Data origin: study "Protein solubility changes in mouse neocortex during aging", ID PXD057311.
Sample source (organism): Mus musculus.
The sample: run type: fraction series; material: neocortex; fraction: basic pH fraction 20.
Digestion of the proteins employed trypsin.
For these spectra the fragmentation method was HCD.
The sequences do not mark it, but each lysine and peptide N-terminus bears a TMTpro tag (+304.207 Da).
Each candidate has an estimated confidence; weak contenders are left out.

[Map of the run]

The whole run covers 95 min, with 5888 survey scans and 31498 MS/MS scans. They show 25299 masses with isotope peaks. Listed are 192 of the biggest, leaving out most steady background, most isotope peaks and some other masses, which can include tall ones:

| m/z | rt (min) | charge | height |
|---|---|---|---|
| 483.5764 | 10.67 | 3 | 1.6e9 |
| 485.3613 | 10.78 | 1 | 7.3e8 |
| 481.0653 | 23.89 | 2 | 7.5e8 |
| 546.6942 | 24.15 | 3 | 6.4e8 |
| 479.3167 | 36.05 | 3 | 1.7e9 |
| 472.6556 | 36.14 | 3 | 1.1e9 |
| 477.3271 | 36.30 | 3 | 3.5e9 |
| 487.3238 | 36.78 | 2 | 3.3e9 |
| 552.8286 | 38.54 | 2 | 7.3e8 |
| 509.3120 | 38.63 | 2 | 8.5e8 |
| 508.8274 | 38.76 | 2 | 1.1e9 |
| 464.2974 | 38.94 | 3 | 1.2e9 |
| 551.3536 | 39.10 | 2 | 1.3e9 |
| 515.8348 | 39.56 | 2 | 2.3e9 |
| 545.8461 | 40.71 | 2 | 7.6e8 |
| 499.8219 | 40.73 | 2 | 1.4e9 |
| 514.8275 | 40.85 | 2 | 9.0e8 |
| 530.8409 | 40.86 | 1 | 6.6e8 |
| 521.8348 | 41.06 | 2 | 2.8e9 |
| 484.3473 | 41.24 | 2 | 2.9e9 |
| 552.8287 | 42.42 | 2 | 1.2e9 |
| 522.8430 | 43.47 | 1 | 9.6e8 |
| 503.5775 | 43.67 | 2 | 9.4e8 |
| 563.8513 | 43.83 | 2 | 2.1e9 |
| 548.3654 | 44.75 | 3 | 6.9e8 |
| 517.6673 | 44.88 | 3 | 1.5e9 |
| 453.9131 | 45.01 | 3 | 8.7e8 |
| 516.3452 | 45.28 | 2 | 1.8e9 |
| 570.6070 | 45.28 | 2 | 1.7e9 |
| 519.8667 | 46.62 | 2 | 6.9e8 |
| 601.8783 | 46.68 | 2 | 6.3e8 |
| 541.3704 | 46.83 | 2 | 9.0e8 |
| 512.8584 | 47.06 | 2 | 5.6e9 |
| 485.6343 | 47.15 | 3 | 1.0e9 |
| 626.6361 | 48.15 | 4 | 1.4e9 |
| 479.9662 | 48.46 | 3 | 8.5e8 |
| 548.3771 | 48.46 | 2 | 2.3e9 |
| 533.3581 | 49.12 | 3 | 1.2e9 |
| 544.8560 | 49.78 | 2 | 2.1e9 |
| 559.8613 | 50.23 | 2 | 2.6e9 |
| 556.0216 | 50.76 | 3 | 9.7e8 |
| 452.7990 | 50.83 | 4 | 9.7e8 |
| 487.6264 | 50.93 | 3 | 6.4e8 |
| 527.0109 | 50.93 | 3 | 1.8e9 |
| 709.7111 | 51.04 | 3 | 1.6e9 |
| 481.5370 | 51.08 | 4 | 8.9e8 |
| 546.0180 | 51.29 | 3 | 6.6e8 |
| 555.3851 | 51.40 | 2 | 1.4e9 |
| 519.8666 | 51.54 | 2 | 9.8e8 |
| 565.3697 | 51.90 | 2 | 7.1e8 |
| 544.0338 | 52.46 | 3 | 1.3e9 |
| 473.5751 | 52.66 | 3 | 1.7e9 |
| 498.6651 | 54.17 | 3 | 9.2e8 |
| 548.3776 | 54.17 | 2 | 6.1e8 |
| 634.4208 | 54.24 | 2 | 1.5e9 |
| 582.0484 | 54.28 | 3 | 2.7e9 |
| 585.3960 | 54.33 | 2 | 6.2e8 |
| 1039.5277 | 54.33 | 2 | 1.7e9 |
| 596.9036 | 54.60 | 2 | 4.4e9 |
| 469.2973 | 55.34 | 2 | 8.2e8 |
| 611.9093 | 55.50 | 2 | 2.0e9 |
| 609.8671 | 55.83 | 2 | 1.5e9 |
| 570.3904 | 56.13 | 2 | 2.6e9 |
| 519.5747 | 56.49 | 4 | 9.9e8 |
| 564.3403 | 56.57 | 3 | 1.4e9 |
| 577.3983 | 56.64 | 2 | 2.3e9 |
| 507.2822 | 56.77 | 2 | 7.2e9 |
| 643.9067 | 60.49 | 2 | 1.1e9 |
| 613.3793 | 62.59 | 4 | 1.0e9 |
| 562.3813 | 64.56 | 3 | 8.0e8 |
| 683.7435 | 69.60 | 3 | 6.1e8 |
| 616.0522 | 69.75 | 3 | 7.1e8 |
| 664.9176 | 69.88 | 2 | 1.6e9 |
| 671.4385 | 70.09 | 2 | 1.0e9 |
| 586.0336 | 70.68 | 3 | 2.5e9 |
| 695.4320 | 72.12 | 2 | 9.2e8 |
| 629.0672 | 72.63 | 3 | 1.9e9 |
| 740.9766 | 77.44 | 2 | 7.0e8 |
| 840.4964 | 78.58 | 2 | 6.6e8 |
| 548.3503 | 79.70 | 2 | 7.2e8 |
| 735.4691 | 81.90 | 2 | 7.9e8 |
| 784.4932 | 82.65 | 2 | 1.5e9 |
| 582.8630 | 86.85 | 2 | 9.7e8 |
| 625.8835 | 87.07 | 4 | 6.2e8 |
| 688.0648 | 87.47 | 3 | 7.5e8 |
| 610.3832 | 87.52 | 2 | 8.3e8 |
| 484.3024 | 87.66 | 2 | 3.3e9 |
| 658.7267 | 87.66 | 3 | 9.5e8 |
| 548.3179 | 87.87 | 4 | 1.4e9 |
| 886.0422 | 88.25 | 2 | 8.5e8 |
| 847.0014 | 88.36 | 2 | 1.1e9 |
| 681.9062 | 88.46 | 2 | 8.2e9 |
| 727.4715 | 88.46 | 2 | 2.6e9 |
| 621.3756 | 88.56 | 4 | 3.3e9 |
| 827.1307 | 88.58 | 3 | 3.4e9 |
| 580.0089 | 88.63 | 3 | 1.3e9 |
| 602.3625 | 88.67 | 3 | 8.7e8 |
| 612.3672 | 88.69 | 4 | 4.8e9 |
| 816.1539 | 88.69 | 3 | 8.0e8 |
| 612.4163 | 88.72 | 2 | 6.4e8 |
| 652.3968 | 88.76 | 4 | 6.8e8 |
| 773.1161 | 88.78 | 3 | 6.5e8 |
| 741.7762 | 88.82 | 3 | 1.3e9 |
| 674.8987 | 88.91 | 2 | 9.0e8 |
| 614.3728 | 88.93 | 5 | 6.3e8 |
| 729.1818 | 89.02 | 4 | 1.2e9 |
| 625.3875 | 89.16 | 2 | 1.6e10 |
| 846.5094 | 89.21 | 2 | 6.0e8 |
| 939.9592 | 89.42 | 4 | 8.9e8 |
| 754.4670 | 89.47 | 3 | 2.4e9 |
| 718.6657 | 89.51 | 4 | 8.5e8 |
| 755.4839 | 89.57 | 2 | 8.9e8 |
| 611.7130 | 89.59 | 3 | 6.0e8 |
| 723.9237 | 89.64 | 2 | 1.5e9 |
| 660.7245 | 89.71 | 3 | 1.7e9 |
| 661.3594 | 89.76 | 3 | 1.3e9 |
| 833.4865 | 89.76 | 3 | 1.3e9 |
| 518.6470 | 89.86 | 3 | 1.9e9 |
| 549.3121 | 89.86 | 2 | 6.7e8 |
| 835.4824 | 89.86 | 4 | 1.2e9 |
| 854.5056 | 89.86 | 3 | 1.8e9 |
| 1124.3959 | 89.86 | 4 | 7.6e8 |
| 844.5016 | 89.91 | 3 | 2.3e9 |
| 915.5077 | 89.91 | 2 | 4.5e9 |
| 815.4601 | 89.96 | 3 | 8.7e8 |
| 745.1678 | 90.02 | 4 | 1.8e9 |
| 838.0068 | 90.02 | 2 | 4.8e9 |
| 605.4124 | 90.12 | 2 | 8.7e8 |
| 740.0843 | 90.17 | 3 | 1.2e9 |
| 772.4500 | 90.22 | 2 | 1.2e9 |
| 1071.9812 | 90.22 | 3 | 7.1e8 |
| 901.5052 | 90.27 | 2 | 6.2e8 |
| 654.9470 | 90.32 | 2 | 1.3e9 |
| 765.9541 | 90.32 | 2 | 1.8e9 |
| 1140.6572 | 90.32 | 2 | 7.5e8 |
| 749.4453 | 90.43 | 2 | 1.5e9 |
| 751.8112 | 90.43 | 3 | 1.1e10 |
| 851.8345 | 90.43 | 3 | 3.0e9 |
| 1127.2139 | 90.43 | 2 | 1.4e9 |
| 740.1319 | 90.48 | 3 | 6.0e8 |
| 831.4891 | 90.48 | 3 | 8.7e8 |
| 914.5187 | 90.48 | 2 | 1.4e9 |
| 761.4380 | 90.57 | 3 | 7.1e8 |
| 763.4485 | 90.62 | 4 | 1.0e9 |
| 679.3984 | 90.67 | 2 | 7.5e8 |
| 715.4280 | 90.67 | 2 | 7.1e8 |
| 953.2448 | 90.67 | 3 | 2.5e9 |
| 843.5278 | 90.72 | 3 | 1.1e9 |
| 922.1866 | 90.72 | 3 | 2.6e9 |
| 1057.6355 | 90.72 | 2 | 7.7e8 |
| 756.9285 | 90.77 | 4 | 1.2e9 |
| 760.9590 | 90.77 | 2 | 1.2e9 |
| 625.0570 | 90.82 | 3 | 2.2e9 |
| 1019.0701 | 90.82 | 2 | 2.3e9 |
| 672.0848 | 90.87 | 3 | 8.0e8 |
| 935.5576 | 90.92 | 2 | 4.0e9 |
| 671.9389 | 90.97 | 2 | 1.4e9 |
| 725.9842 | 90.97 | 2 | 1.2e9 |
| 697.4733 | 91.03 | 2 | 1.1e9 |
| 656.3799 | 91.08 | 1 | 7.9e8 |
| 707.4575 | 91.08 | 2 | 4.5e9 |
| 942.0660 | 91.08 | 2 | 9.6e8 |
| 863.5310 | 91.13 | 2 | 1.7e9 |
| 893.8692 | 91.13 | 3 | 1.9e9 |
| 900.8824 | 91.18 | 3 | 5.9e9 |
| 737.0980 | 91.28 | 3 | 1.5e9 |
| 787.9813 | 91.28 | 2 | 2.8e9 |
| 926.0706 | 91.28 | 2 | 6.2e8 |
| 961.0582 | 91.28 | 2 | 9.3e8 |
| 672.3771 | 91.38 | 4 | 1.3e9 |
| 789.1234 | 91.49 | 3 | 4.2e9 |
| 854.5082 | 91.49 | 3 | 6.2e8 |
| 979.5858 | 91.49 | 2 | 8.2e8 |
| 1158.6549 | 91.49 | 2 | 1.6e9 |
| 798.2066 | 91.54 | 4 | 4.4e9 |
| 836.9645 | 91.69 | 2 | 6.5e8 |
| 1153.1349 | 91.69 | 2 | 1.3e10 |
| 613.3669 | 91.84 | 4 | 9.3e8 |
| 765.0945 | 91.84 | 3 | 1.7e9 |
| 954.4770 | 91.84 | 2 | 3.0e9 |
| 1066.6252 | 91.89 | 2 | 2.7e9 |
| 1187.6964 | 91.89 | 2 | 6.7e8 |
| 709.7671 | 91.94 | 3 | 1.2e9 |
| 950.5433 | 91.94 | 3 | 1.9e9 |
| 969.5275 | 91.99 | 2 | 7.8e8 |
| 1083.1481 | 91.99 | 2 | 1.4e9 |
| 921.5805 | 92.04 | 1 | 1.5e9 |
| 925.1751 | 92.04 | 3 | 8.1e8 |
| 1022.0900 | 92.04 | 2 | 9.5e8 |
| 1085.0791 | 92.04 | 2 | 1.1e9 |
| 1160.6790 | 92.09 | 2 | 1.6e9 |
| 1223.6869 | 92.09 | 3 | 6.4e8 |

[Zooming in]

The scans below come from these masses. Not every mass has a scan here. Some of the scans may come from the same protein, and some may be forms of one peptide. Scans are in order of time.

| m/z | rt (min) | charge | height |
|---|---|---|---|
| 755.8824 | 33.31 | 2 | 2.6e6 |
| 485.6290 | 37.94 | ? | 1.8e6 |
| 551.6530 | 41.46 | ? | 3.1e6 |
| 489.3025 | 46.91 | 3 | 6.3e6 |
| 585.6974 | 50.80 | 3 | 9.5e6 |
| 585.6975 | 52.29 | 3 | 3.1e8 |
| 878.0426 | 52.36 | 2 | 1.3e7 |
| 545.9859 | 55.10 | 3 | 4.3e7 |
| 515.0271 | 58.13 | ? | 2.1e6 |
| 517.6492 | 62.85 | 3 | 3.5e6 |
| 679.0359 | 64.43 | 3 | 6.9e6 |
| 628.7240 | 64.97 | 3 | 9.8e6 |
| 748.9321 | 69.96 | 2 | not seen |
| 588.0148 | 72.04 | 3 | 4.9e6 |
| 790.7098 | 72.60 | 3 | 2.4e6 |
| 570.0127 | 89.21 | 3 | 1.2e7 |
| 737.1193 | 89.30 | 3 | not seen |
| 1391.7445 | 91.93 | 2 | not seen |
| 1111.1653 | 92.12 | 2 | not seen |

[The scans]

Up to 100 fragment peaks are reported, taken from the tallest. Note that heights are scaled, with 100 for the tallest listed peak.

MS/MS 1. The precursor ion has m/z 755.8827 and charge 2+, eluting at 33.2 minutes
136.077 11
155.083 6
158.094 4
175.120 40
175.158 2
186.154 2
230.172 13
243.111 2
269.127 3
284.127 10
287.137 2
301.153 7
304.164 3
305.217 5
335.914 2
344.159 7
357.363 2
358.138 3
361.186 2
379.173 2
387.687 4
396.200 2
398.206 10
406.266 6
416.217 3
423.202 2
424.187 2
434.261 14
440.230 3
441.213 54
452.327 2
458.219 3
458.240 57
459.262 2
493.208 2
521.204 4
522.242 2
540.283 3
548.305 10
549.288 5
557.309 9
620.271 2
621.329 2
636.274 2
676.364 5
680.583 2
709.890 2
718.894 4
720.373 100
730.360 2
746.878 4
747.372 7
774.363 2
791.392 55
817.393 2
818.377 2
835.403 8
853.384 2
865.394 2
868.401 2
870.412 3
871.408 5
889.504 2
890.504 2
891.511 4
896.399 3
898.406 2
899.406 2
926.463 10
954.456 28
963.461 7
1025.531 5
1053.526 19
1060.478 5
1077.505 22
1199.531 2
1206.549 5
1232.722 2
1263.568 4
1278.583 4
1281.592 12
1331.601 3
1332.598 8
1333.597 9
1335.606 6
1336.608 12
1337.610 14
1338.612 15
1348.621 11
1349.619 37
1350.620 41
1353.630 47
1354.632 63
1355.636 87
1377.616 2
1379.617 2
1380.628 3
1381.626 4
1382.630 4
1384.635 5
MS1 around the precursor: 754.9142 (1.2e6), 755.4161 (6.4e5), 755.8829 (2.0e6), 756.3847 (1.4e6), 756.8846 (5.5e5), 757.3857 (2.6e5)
Marked peaks:
175.120 y1 +R
304.164 y2 +E
361.186 y3 +G
458.240 y4 +P
557.309 y5 +V
720.373 y6 +Y
835.403 y7 +D
963.461 y8 +Q
1077.505 y9 +N
434.261 b1 +E
548.305 b2 +N
676.364 b3 +Q
791.392 b4 +D
954.456 b5 +Y
1053.526 b6 +V
158.094 y1-NH3
287.137 y2-NH3
344.159 y3-NH3
440.230 y4-H2O
441.213 y4-NH3
540.283 y5-NH3
817.393 y7-H2O
818.377 y7-NH3
1060.478 y9-NH3
774.363 b4-NH3
406.266 a1
926.463 a5
1025.531 a6
746.878 parent-H2O^2
747.372 parent-NH3^2
155.083 int PG
243.111 int NQ
284.127 int PGE
358.138 int NQD
521.204 int NQDY
136.077 immonium Y
305.217 tag ion
Putative IDs:
- ENQDYVPGER (99%)

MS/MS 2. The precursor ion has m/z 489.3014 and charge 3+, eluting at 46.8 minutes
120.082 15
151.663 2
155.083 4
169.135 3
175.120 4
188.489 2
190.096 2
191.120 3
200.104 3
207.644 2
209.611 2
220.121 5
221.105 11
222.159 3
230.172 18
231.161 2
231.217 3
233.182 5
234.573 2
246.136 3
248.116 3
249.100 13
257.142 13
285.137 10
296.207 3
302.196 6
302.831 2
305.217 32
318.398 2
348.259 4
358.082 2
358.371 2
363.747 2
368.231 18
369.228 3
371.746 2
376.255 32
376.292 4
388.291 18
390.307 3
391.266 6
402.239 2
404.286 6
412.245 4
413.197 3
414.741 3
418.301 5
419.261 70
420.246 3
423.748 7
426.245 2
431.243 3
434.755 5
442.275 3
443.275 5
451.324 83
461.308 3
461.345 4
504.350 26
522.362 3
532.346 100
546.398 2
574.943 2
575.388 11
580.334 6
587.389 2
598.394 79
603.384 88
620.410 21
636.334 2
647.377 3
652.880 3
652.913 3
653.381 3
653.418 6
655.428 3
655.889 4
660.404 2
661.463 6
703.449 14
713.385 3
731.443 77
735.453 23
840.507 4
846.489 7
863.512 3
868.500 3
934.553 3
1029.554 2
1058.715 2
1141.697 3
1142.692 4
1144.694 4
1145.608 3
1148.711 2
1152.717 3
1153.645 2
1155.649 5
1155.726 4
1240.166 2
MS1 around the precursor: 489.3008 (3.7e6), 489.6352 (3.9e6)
Marked peaks:
451.324 y1 +K
598.394 y2 +F
735.453 y3 +H
368.231 y3^2
863.512 y4 +Q
934.553 y5 +A
419.261 b1 +N
532.346 b2 +L
603.384 b3 +A
731.443 b4 +Q
868.500 b5 +H
434.755 b5^2
846.489 y4-NH3
423.748 y4-NH3^2
426.245 b5-NH3^2
391.266 a1
504.350 a2
575.388 a3
703.449 a4
840.507 a5
200.104 int AQ
257.142 int HF-CO
285.137 int HF
413.197 int QHF
120.082 immonium F
305.217 tag ion
Putative IDs:
- NLAQHFK (99%)

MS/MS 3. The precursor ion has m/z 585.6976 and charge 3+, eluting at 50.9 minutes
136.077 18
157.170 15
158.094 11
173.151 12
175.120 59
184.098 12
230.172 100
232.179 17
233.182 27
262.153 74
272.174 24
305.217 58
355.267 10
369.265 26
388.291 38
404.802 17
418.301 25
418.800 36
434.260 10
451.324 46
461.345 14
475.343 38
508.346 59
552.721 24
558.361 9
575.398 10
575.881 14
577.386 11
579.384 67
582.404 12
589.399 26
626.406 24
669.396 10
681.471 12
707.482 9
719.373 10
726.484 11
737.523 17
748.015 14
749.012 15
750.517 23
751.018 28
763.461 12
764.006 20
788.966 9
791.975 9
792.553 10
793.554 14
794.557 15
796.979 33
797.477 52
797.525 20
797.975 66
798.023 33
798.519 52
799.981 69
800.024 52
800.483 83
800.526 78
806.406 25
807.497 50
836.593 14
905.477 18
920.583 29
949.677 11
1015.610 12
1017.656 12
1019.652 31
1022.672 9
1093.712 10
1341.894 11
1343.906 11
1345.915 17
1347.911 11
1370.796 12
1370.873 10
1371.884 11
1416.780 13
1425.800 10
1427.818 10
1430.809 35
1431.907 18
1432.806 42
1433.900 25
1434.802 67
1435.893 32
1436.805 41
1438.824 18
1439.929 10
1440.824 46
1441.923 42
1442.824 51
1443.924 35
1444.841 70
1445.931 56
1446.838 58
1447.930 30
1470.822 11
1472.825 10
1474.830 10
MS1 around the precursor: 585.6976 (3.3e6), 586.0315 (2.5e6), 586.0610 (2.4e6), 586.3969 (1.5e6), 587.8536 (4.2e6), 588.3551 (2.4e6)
Marked peaks:
175.120 y1 +R
262.153 y2 +S
719.373 y6
806.406 y7 +S
905.477 y8 +V
669.396 y9^2 +K
418.301 b1 +I
949.677 b3 +KV
475.343 b3^2
575.881 b5^2 +SN
626.406 b6^2 +T
158.094 y1-NH3
305.217 tag ion
Putative IDs:
- IKVSNTLESR (90%)

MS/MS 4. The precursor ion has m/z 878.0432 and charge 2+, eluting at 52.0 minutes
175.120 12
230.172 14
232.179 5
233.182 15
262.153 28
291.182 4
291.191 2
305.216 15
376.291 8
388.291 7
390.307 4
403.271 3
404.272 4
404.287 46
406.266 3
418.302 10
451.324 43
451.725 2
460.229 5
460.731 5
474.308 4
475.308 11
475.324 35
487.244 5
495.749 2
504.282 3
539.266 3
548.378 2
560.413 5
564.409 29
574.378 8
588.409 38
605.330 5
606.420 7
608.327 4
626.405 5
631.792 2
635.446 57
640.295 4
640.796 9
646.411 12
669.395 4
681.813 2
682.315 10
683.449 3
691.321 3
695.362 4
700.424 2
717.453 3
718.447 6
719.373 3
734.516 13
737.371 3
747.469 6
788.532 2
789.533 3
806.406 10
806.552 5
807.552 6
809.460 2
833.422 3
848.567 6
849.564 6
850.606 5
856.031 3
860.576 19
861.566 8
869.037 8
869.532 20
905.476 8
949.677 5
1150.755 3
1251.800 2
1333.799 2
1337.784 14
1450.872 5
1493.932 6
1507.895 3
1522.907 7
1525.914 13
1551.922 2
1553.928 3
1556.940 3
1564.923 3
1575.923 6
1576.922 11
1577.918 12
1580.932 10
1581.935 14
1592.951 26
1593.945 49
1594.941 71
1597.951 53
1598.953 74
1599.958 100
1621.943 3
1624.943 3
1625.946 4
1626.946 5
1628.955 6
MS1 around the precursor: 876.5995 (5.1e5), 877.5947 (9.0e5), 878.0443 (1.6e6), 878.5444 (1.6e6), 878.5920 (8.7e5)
Same neutral mass as scan 3, at another charge. The peaks in common include that scan's b3, b6^2, y1, y2, y6, y7, y8 and y9^2.
Marked peaks:
175.120 y1 +R
262.153 y2 +S
504.282 y4 +LE
605.330 y5 +T
719.373 y6 +N
806.406 y7 +S
905.476 y8 +V
1337.784 y9 +K
669.395 y9^2
418.302 b1 +I
850.606 b2 +K
949.677 b3 +V
1150.755 b5 +SN
1251.800 b6 +T
626.405 b6^2
1493.932 b8 +LE
747.469 b8^2
390.307 a1
869.037 parent-H2O^2
869.532 parent-NH3^2
305.216 tag ion
Putative IDs:
- IKVSNTLESR (90%)

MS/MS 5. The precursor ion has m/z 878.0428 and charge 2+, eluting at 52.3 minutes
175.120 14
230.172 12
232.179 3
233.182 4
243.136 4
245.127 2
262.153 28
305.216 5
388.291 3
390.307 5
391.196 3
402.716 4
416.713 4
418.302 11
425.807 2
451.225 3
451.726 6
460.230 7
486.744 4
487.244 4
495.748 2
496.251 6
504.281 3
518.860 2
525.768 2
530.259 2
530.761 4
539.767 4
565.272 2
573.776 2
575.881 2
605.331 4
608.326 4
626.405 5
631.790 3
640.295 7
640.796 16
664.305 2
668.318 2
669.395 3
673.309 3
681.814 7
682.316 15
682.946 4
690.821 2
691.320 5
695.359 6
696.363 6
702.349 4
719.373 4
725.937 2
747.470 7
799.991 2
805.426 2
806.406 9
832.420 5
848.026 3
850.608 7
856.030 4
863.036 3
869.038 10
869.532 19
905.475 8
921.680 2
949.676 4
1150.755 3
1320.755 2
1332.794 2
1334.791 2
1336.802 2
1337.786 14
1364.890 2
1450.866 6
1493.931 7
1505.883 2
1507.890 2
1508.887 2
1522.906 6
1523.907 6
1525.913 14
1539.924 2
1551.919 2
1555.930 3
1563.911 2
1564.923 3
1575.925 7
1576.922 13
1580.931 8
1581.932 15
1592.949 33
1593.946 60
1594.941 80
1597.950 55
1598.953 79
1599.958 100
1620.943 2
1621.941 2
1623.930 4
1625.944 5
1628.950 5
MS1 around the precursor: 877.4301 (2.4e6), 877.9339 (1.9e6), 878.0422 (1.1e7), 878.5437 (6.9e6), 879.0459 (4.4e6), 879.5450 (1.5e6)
The same neutral mass as scan 3, in a different charge state. Recurring here: that scan's b5^2, b6^2, y1, y2, y6, y7, y8 and y9^2.
Marked peaks:
175.120 y1 +R
262.153 y2 +S
391.196 y3 +E
504.281 y4 +L
605.331 y5 +T
719.373 y6 +N
806.406 y7 +S
905.475 y8 +V
1337.786 y9 +K
669.395 y9^2
418.302 b1 +I
850.608 b2 +K
949.676 b3 +V
1150.755 b5 +SN
575.881 b5^2
626.405 b6^2 +T
1364.890 b7 +L
682.946 b7^2
1493.931 b8 +E
747.470 b8^2
245.127 y2-NH3
702.349 y6-NH3
1320.755 y9-NH3
390.307 a1
921.680 a3
869.038 parent-H2O^2
869.532 parent-NH3^2
305.216 tag ion
Putative IDs:
- IKVSNTLESR (99%)

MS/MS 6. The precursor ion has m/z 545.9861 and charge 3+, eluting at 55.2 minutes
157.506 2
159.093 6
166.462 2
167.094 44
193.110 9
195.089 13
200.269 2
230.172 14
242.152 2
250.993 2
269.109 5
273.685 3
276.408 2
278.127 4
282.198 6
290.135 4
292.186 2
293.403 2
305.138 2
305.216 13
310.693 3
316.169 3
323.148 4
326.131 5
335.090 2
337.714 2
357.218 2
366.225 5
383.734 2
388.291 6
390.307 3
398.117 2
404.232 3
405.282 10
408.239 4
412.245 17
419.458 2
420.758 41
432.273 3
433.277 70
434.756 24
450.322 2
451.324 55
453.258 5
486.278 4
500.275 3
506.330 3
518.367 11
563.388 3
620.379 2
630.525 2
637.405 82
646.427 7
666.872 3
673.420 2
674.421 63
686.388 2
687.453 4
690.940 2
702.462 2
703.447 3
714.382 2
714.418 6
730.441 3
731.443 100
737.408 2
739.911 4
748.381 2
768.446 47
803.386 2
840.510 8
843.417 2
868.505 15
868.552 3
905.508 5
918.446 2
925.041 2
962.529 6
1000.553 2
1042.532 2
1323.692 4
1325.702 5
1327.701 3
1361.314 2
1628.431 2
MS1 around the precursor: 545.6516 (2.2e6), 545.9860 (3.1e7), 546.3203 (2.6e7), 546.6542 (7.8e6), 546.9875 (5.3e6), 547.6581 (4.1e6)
Marked peaks:
451.324 y1 +K
637.405 y2 +W
768.446 y3 +M
905.508 y4 +H
453.258 y4^2
962.529 y5 +G
433.277 b1 +Q
674.421 b3 +LQ
731.443 b4 +G
868.505 b5 +H
434.756 b5^2
500.275 b6^2 +M
620.379 y2-NH3
310.693 y2-NH3^2
714.418 b4-NH3
405.282 a1
518.367 a2
646.427 a3
703.447 a4
840.510 a5
167.094 int GH-CO
195.089 int GH
242.152 int LQ
269.109 int HM
323.148 int QGH
326.131 int GHM
159.093 immonium W
305.216 tag ion
Putative IDs:
- QLQGHMWK (99%)

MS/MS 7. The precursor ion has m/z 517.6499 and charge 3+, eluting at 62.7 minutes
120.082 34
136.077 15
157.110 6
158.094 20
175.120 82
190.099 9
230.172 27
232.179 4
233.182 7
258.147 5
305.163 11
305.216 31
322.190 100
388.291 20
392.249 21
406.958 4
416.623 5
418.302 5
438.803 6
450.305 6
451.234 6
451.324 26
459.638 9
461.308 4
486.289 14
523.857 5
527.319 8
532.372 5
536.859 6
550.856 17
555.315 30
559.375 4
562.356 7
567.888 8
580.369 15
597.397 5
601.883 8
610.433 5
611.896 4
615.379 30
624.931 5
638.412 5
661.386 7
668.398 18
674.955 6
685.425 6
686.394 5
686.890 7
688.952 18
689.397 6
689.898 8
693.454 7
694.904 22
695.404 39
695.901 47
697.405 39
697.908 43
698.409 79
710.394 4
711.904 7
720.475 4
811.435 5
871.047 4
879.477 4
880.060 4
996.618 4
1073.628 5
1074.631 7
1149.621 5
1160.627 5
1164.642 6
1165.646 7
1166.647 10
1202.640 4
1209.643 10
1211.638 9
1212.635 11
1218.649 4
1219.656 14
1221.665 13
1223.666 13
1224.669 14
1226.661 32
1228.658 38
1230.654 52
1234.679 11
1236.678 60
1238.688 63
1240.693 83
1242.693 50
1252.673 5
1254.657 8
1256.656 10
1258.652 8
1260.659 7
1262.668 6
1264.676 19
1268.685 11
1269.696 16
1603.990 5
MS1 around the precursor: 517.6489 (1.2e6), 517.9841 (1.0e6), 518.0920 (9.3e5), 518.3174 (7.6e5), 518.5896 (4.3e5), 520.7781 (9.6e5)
Marked peaks:
175.120 y1 +R
322.190 y2 +F
451.234 y3 +E
996.618 y5 +LK
392.249 b1 +S
555.315 b2 +Y
668.398 b3 +L
550.856 b4^2 +K
615.379 b5^2 +E
157.110 y1-H2O
158.094 y1-NH3
305.163 y2-NH3
527.319 a2
120.082 immonium F
136.077 immonium Y
305.216 tag ion
Putative IDs:
- SYLKEFR (98%)

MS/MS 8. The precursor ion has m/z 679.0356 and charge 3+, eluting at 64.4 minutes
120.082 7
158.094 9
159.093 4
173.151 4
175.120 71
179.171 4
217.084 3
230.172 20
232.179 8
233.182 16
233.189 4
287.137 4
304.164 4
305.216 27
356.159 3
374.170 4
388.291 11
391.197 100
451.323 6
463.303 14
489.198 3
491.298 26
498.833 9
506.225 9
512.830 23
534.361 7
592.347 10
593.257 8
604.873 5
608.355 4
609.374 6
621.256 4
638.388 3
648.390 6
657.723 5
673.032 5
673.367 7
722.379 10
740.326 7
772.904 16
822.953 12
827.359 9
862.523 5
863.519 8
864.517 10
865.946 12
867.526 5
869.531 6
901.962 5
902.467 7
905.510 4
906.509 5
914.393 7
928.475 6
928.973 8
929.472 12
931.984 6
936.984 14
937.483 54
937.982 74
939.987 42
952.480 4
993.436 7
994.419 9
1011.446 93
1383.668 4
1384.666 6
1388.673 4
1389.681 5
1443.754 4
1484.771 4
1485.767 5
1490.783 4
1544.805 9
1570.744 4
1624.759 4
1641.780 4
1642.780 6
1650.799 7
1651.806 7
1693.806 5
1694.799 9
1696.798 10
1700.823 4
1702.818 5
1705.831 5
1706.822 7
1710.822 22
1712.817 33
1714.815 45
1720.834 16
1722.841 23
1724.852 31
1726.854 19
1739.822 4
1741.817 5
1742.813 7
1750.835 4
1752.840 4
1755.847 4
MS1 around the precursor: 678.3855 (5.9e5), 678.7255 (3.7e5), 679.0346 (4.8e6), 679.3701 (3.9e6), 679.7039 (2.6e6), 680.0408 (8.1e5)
Marked peaks:
175.120 y1 +R
304.164 y2 +E
391.197 y3 +S
506.225 y4 +D
593.257 y5 +S
740.326 y6 +F
827.359 y7 +S
914.393 y8 +S
1011.446 y9 +P
1443.754 y10 +K
722.379 y10^2
1544.805 y11 +T
772.904 y11^2
491.298 b1 +W
592.347 b2 +T
512.830 b3^2 +K
604.873 b5^2 +PS
648.390 b6^2 +S
822.953 b9^2 +FSD
158.094 y1-NH3
287.137 y2-NH3
374.170 y3-NH3
489.198 y4-NH3
993.436 y9-H2O
994.419 y9-NH3
463.303 a1
673.032 parent-H2O^3
621.256 int PSSFSD
120.082 immonium F
159.093 immonium W
305.216 tag ion
673.367 parent-H2O^3 M+1
Putative IDs:
- WTKPSSFSDSER (99%)

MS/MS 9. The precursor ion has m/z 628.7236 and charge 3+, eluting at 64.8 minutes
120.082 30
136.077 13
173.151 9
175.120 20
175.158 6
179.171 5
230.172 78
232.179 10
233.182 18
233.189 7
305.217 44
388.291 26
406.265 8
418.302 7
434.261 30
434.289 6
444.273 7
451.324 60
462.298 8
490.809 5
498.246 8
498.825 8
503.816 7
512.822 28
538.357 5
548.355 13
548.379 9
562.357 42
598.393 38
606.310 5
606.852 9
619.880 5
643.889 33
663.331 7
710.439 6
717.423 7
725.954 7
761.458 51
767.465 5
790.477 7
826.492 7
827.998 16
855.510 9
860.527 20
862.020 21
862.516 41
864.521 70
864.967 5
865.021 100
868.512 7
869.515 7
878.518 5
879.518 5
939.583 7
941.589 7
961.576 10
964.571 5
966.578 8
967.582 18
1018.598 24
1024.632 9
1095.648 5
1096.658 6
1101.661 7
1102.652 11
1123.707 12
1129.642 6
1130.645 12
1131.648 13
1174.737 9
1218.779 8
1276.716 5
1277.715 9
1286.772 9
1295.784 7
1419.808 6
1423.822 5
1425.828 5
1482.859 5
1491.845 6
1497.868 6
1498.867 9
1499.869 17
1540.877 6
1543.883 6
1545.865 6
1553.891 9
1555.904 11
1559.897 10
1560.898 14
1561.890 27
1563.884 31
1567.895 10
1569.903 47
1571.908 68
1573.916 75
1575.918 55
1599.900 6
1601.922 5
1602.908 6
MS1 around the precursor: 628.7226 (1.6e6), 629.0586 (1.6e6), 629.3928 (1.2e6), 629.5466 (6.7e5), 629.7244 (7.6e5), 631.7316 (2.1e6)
Marked peaks:
451.324 y1 +K
598.393 y2 +F
761.458 y3 +Y
860.527 y4 +V
961.576 y5 +T
1018.598 y6 +G
725.954 y7^2 +K
434.261 b1 +E
462.298 b3^2 +KG
1024.632 b4 +T
512.822 b4^2
1123.707 b5 +V
562.357 b5^2
1286.772 b6 +Y
643.889 b6^2
717.423 b7^2 +F
503.816 b4-H2O^2
406.265 a1
120.082 immonium F
136.077 immonium Y
305.217 tag ion
Putative IDs:
- EKGTVYFK (99%)

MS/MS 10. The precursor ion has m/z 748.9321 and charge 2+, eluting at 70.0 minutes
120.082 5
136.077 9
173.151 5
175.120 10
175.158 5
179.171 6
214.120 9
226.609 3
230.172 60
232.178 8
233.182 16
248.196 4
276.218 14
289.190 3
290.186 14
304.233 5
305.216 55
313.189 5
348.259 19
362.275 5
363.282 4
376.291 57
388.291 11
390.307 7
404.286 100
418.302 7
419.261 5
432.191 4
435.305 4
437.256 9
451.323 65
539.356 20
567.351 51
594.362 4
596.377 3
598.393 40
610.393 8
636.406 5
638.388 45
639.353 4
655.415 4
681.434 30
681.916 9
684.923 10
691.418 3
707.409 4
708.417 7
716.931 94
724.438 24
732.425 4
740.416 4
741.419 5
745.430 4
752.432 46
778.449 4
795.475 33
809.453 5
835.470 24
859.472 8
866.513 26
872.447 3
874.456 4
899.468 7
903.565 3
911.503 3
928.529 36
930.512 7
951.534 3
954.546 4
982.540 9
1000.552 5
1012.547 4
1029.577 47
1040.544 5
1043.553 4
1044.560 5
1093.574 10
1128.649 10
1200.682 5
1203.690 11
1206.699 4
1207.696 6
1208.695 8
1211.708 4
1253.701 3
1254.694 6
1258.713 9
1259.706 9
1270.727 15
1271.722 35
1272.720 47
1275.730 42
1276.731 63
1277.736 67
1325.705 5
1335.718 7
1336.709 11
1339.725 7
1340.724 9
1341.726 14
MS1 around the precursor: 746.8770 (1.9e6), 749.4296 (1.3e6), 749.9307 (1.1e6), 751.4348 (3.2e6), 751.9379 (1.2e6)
Marked peaks:
451.323 y1 +K
598.393 y2 +F
745.430 y3 +M(+15.99)
859.472 y4 +N
930.512 y5 +A
1093.574 y6 +Y
404.286 b1 +V
567.351 b2 +Y
638.388 b3 +A
752.432 b4 +N
899.468 b5 +M(+15.99)
681.434 y3-CH4SO
795.475 y4-CH4SO
866.513 y5-CH4SO
1029.577 y6-CH4SO
835.470 b5-CH4SO
982.540 b6-CH4SO
376.291 a1
539.356 a2
610.393 a3
724.438 a4
716.931 parent-CH4SO^2
740.416 parent-NH3^2
120.082 immonium F
136.077 immonium Y
305.216 tag ion
Putative IDs:
- VYANM(+15.99)FK (99%)

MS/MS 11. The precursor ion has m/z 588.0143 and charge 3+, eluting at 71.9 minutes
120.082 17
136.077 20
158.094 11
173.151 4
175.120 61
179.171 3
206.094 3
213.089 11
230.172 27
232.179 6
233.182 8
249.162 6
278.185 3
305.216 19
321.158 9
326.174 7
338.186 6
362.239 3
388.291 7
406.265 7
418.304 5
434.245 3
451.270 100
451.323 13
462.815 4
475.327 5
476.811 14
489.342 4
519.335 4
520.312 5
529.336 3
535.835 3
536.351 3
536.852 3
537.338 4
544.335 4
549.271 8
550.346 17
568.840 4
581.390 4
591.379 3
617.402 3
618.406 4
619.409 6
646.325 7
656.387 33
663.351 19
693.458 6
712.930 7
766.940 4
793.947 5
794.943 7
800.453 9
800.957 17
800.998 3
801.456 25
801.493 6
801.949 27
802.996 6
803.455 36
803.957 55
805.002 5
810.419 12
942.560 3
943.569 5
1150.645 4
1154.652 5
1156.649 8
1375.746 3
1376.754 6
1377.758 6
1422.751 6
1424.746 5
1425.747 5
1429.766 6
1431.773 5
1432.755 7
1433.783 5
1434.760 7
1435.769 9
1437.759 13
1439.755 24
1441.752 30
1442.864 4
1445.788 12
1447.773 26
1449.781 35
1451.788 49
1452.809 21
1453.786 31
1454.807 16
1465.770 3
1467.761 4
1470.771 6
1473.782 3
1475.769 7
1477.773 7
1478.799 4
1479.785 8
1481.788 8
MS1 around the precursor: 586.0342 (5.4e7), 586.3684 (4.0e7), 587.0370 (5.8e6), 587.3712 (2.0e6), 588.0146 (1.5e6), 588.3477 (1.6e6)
Marked peaks:
175.120 y1 +R
338.186 y2 +Y
451.270 y3 +L
663.351 y5 +PD
810.419 y6 +F
406.265 b1 +T
520.312 b2 +N
476.811 b3^2 +K
550.346 b4^2 +F
656.387 b6^2 +PD
712.930 b7^2 +L
158.094 y1-NH3
321.158 y2-NH3
434.245 y3-NH3
549.271 y4-NH3
646.325 y5-NH3
326.174 int PDL
120.082 immonium F
136.077 immonium Y
305.216 tag ion
Putative IDs:
- TNKFPDLYR (99%)

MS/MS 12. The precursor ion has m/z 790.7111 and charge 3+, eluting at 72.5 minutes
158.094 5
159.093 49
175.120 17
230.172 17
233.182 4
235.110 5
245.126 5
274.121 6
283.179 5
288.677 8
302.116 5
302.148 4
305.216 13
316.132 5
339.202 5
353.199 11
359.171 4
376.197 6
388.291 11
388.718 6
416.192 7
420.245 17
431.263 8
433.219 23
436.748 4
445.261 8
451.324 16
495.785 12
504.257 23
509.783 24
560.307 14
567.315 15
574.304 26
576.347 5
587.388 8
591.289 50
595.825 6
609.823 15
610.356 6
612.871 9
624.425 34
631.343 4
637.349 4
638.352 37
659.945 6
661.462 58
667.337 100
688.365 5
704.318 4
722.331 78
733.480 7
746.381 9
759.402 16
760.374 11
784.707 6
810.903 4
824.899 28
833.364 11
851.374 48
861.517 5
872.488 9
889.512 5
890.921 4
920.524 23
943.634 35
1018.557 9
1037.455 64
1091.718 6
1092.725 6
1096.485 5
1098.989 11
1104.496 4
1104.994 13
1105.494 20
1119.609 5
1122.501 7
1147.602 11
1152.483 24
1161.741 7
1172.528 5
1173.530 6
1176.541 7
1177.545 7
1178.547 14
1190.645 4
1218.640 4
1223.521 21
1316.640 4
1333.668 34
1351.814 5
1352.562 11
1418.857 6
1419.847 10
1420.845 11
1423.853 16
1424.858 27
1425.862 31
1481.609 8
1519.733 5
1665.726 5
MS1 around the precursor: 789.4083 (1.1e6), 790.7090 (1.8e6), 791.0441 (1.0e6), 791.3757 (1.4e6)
Marked peaks:
175.120 y1 +R
376.197 y4 +GGS
433.219 y5 +G
504.257 y6 +A
591.289 y7 +S
722.331 y8 +M
851.374 y9 +E
1037.455 y10 +W
1152.483 y11 +D
1223.521 y12 +A
1352.562 y13 +E
1481.609 y14 +E
1665.726 y16 +AL
833.364 y16^2
576.347 b2 +RD
288.677 b2^2
353.199 b3^2 +E
388.718 b4^2 +A
889.512 b5 +L
445.261 b5^2
1018.557 b6 +E
509.783 b6^2
1147.602 b7 +E
574.304 b7^2
1218.640 b8 +A
609.823 b8^2
1333.668 b9 +D
667.337 b9^2
760.374 b10^2 +W
824.899 b11^2 +E
158.094 y1-NH3
245.126 y2-NH3
302.148 y3-NH3
359.171 y4-NH3
416.192 y5-NH3
704.318 y8-H2O
688.365 b3-NH3
759.402 b4-NH3
872.488 b5-NH3
436.748 b5-NH3^2
1316.640 b9-NH3
861.517 a5
1119.609 a7
1190.645 a8
784.707 parent-H2O^3
274.121 int DW-CO
302.116 int DW
316.132 int WE
159.093 immonium W
305.216 tag ion
Putative IDs:
- RDEALEEADWEMSAGGGSR (99%)

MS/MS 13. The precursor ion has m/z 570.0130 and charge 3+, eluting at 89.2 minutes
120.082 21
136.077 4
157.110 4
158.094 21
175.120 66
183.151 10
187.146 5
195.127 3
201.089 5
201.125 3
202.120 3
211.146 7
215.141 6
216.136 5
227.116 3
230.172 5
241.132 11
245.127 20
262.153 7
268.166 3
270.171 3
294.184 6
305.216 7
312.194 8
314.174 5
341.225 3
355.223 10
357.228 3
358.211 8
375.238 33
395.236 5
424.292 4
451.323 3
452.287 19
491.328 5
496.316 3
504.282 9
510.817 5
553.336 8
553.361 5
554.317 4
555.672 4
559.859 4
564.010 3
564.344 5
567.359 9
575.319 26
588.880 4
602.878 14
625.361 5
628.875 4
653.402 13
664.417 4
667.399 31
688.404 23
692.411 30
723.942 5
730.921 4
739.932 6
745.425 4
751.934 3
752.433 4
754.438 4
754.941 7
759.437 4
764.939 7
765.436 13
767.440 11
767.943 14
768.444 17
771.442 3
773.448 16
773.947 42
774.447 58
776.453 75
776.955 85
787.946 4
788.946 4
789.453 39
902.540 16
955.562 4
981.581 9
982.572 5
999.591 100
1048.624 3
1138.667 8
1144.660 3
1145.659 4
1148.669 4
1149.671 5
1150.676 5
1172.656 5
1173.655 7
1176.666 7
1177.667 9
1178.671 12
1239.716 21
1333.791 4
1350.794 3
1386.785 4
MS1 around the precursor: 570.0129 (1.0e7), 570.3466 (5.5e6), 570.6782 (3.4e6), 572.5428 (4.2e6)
Marked peaks:
175.120 y1 +R
262.153 y2 +S
375.238 y3 +L
504.282 y4 +E
575.319 y5 +A
688.404 y6 +L
789.453 y7 +T
902.540 y8 +L
999.591 y9 +P
628.875 y11^2 +TR
452.287 b1 +F
553.336 b2 +T
355.223 b3^2 +R
510.817 b6^2 +PLT
567.359 b7^2 +L
602.878 b8^2 +A
1333.791 b9 +E
667.399 b9^2
723.942 b10^2 +L
157.110 y1-H2O
158.094 y1-NH3
245.127 y2-NH3
357.228 y3-H2O
358.211 y3-NH3
771.442 y7-H2O
981.581 y9-H2O
982.572 y9-NH3
1138.667 y10-NH3
1239.716 y11-NH3
692.411 b3-NH3
395.236 b4-NH3^2
424.292 a1
564.010 parent-H2O^3
183.151 int PL-CO
187.146 int LT-CO
201.089 int AE
201.125 int LS
211.146 int PL
215.141 int LT
294.184 int PLT-H2O
312.194 int PLT
314.174 int LAE
496.316 int PLTLA
625.361 int PLTLAE
120.082 immonium F
305.216 tag ion
564.344 parent-H2O^3 M+1
Putative IDs:
- FTRPLTLAELSR (99%)

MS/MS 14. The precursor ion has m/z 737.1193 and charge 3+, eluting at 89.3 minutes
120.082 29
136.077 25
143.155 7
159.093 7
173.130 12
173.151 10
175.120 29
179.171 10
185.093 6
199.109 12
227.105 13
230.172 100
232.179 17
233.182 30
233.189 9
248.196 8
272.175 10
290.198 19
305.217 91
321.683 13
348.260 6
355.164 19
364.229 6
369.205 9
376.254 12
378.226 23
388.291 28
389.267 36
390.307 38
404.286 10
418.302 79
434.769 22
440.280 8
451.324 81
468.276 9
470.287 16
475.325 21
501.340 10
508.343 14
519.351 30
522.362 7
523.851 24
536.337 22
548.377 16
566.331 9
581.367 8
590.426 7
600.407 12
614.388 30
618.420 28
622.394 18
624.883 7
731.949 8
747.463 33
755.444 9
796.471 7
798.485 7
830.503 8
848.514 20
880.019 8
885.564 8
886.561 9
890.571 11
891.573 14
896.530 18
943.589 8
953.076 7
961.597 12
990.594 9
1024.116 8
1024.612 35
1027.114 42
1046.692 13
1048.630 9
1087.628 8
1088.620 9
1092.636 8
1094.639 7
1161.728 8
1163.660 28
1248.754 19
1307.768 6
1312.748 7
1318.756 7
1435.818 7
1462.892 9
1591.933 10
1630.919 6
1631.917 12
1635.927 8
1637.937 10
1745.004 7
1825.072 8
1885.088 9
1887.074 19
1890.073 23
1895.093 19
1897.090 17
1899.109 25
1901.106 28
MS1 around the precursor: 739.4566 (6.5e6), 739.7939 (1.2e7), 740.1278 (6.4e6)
Marked peaks:
451.324 y1 +K
614.388 y2 +Y
1046.692 y3 +K
523.851 y3^2
1161.728 y4 +D
581.367 y4^2
1248.754 y5 +S
624.883 y5^2
1462.892 y7 +TL
731.949 y7^2
1591.933 y8 +E
796.471 y8^2
896.530 y10^2 +TV
418.302 b1 +I
519.351 b2 +T
618.420 b3 +V
747.463 b4 +E
848.514 b5 +T
961.597 b6 +L
1048.630 b7 +S
1163.660 b8 +D
798.485 b9^2 +K
880.019 b10^2 +Y
501.340 b2-H2O
600.407 b3-H2O
830.503 b5-H2O
943.589 b6-H2O
390.307 a1
590.426 a3
136.077 immonium Y
305.217 tag ion
Putative IDs:
- ITVETLSDKYK (99%)

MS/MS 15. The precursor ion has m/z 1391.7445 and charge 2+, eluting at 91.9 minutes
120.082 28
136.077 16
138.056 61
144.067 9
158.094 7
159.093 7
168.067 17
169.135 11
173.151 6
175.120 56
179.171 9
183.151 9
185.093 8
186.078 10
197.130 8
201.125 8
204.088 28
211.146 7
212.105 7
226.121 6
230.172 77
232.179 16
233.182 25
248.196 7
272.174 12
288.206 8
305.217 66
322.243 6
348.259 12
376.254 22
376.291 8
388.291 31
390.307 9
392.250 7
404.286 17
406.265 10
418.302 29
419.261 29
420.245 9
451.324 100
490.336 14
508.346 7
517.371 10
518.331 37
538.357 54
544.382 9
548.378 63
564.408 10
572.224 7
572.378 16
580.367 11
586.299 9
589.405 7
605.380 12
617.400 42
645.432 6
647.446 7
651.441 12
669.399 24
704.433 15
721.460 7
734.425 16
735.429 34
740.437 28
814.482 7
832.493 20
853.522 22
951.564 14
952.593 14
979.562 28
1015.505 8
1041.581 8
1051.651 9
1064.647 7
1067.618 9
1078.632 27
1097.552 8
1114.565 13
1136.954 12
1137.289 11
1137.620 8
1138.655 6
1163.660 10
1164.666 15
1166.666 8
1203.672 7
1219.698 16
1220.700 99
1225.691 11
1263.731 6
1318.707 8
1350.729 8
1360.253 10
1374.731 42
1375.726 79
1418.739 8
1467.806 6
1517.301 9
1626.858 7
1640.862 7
Marked peaks:
451.324 y1 +K
538.357 y2 +S
669.399 y3 +M
740.437 y4 +A
853.522 y5 +L
952.593 y6 +V
1067.618 y7 +D
1138.655 y8 +A
1225.691 y9 +S
419.261 b1 +N
518.331 b2 +V
617.400 b3 +V
704.433 b4 +S
832.493 b5 +Q
979.562 b6 +F
1078.632 b7 +V
1640.862 y14-CH4SO
814.482 b5-H2O
490.336 a2
589.405 a3
951.564 a6
120.082 immonium F
305.217 tag ion
Putative IDs:
- NVVSQFVSSM(+15.99)SASADVLAMSK (99%)

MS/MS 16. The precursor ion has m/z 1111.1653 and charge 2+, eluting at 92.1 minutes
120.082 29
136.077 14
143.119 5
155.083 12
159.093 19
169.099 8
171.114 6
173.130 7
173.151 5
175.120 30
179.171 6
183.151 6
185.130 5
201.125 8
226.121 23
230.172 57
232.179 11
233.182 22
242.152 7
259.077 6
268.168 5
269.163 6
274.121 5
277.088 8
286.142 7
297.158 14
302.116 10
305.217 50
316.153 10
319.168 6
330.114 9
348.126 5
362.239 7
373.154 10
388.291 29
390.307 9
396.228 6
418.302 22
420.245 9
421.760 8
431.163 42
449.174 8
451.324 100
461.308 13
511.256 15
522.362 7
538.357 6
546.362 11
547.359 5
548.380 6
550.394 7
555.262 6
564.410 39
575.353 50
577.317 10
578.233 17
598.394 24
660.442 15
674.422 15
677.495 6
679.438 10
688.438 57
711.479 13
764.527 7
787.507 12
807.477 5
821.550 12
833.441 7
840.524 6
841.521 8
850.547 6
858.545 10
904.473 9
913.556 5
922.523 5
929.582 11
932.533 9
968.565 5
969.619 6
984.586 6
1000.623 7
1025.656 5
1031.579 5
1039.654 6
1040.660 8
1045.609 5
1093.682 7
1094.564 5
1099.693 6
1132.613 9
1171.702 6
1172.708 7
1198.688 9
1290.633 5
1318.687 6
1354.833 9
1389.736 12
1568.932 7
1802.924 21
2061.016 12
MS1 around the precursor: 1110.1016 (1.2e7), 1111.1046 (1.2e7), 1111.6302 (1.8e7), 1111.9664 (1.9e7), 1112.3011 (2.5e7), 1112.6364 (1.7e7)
Marked peaks:
418.302 b1 +L
546.362 b2 +Q
674.422 b3 +Q
787.507 b4 +I
858.545 b5 +A
929.582 b6 +A
1000.623 b7 +A
1099.693 b8 +V
1045.609 b14^2
841.521 b5-NH3
390.307 a1
305.217 tag ion
Putative IDs:
- LQQIAAAVENKVTDL (90%)

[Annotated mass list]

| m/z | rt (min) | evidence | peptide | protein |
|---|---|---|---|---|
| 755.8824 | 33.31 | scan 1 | ENQDYVPGER | Plxnb1 |
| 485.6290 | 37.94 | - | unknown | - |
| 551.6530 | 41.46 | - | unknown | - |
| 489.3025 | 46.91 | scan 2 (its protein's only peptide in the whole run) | NLAQHFK | Bcar3 (rests on one peptide) |
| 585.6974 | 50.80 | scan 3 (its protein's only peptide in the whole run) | IKVSNTLESR | Atp6v1e1 (or a close relative) (rests on one peptide) |
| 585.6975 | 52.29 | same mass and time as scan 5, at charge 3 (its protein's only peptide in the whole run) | IKVSNTLESR | Atp6v1e1 (or a close relative) (rests on one peptide) |
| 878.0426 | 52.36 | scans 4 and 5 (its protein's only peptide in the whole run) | IKVSNTLESR | Atp6v1e1 (or a close relative) (rests on one peptide) |
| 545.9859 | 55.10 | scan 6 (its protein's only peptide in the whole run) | QLQGHMWK | Enoph1 (rests on one peptide) |
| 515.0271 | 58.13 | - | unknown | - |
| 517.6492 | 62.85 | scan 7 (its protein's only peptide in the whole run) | SYLKEFR | Tecr (rests on one peptide) |
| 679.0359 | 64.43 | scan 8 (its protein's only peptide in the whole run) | WTKPSSFSDSER | Lemd2 (rests on one peptide) |
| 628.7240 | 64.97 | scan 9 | EKGTVYFK | Fkbp5 |
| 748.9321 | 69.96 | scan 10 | VYANM(+15.99)FK | Fkbp5 |
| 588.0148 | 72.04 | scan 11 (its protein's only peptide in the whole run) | TNKFPDLYR | Abca9 (or a close relative) (rests on one peptide) |
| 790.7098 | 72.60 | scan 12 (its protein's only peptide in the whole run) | RDEALEEADWEMSAGGGSR | Inpp5b (rests on one peptide) |
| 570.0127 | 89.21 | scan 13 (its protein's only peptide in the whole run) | FTRPLTLAELSR | Kti12 (rests on one peptide) |
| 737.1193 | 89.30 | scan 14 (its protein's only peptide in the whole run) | ITVETLSDKYK | Lrrn1 (rests on one peptide) |
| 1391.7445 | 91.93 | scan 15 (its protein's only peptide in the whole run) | NVVSQFVSSM(+15.99)SASADVLAMSK | Uqcrfs1 (rests on one peptide) |
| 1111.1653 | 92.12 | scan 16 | LQQIAAAVENKVTDL | Plxnb1 |

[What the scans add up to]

- Scans 1 and 16: 2 peptides of Plexin-B1 (Plxnb1, Q8CJH3). These scans cover residues 1844-1853 and 2105-2119 of its 2119 residues.
- Scans 9 and 10: 2 peptides of Peptidyl-prolyl cis-trans isomerase FKBP5 (Fkbp5, Q64378). These scans cover residues 273-280 and 408-414 of its 456 residues.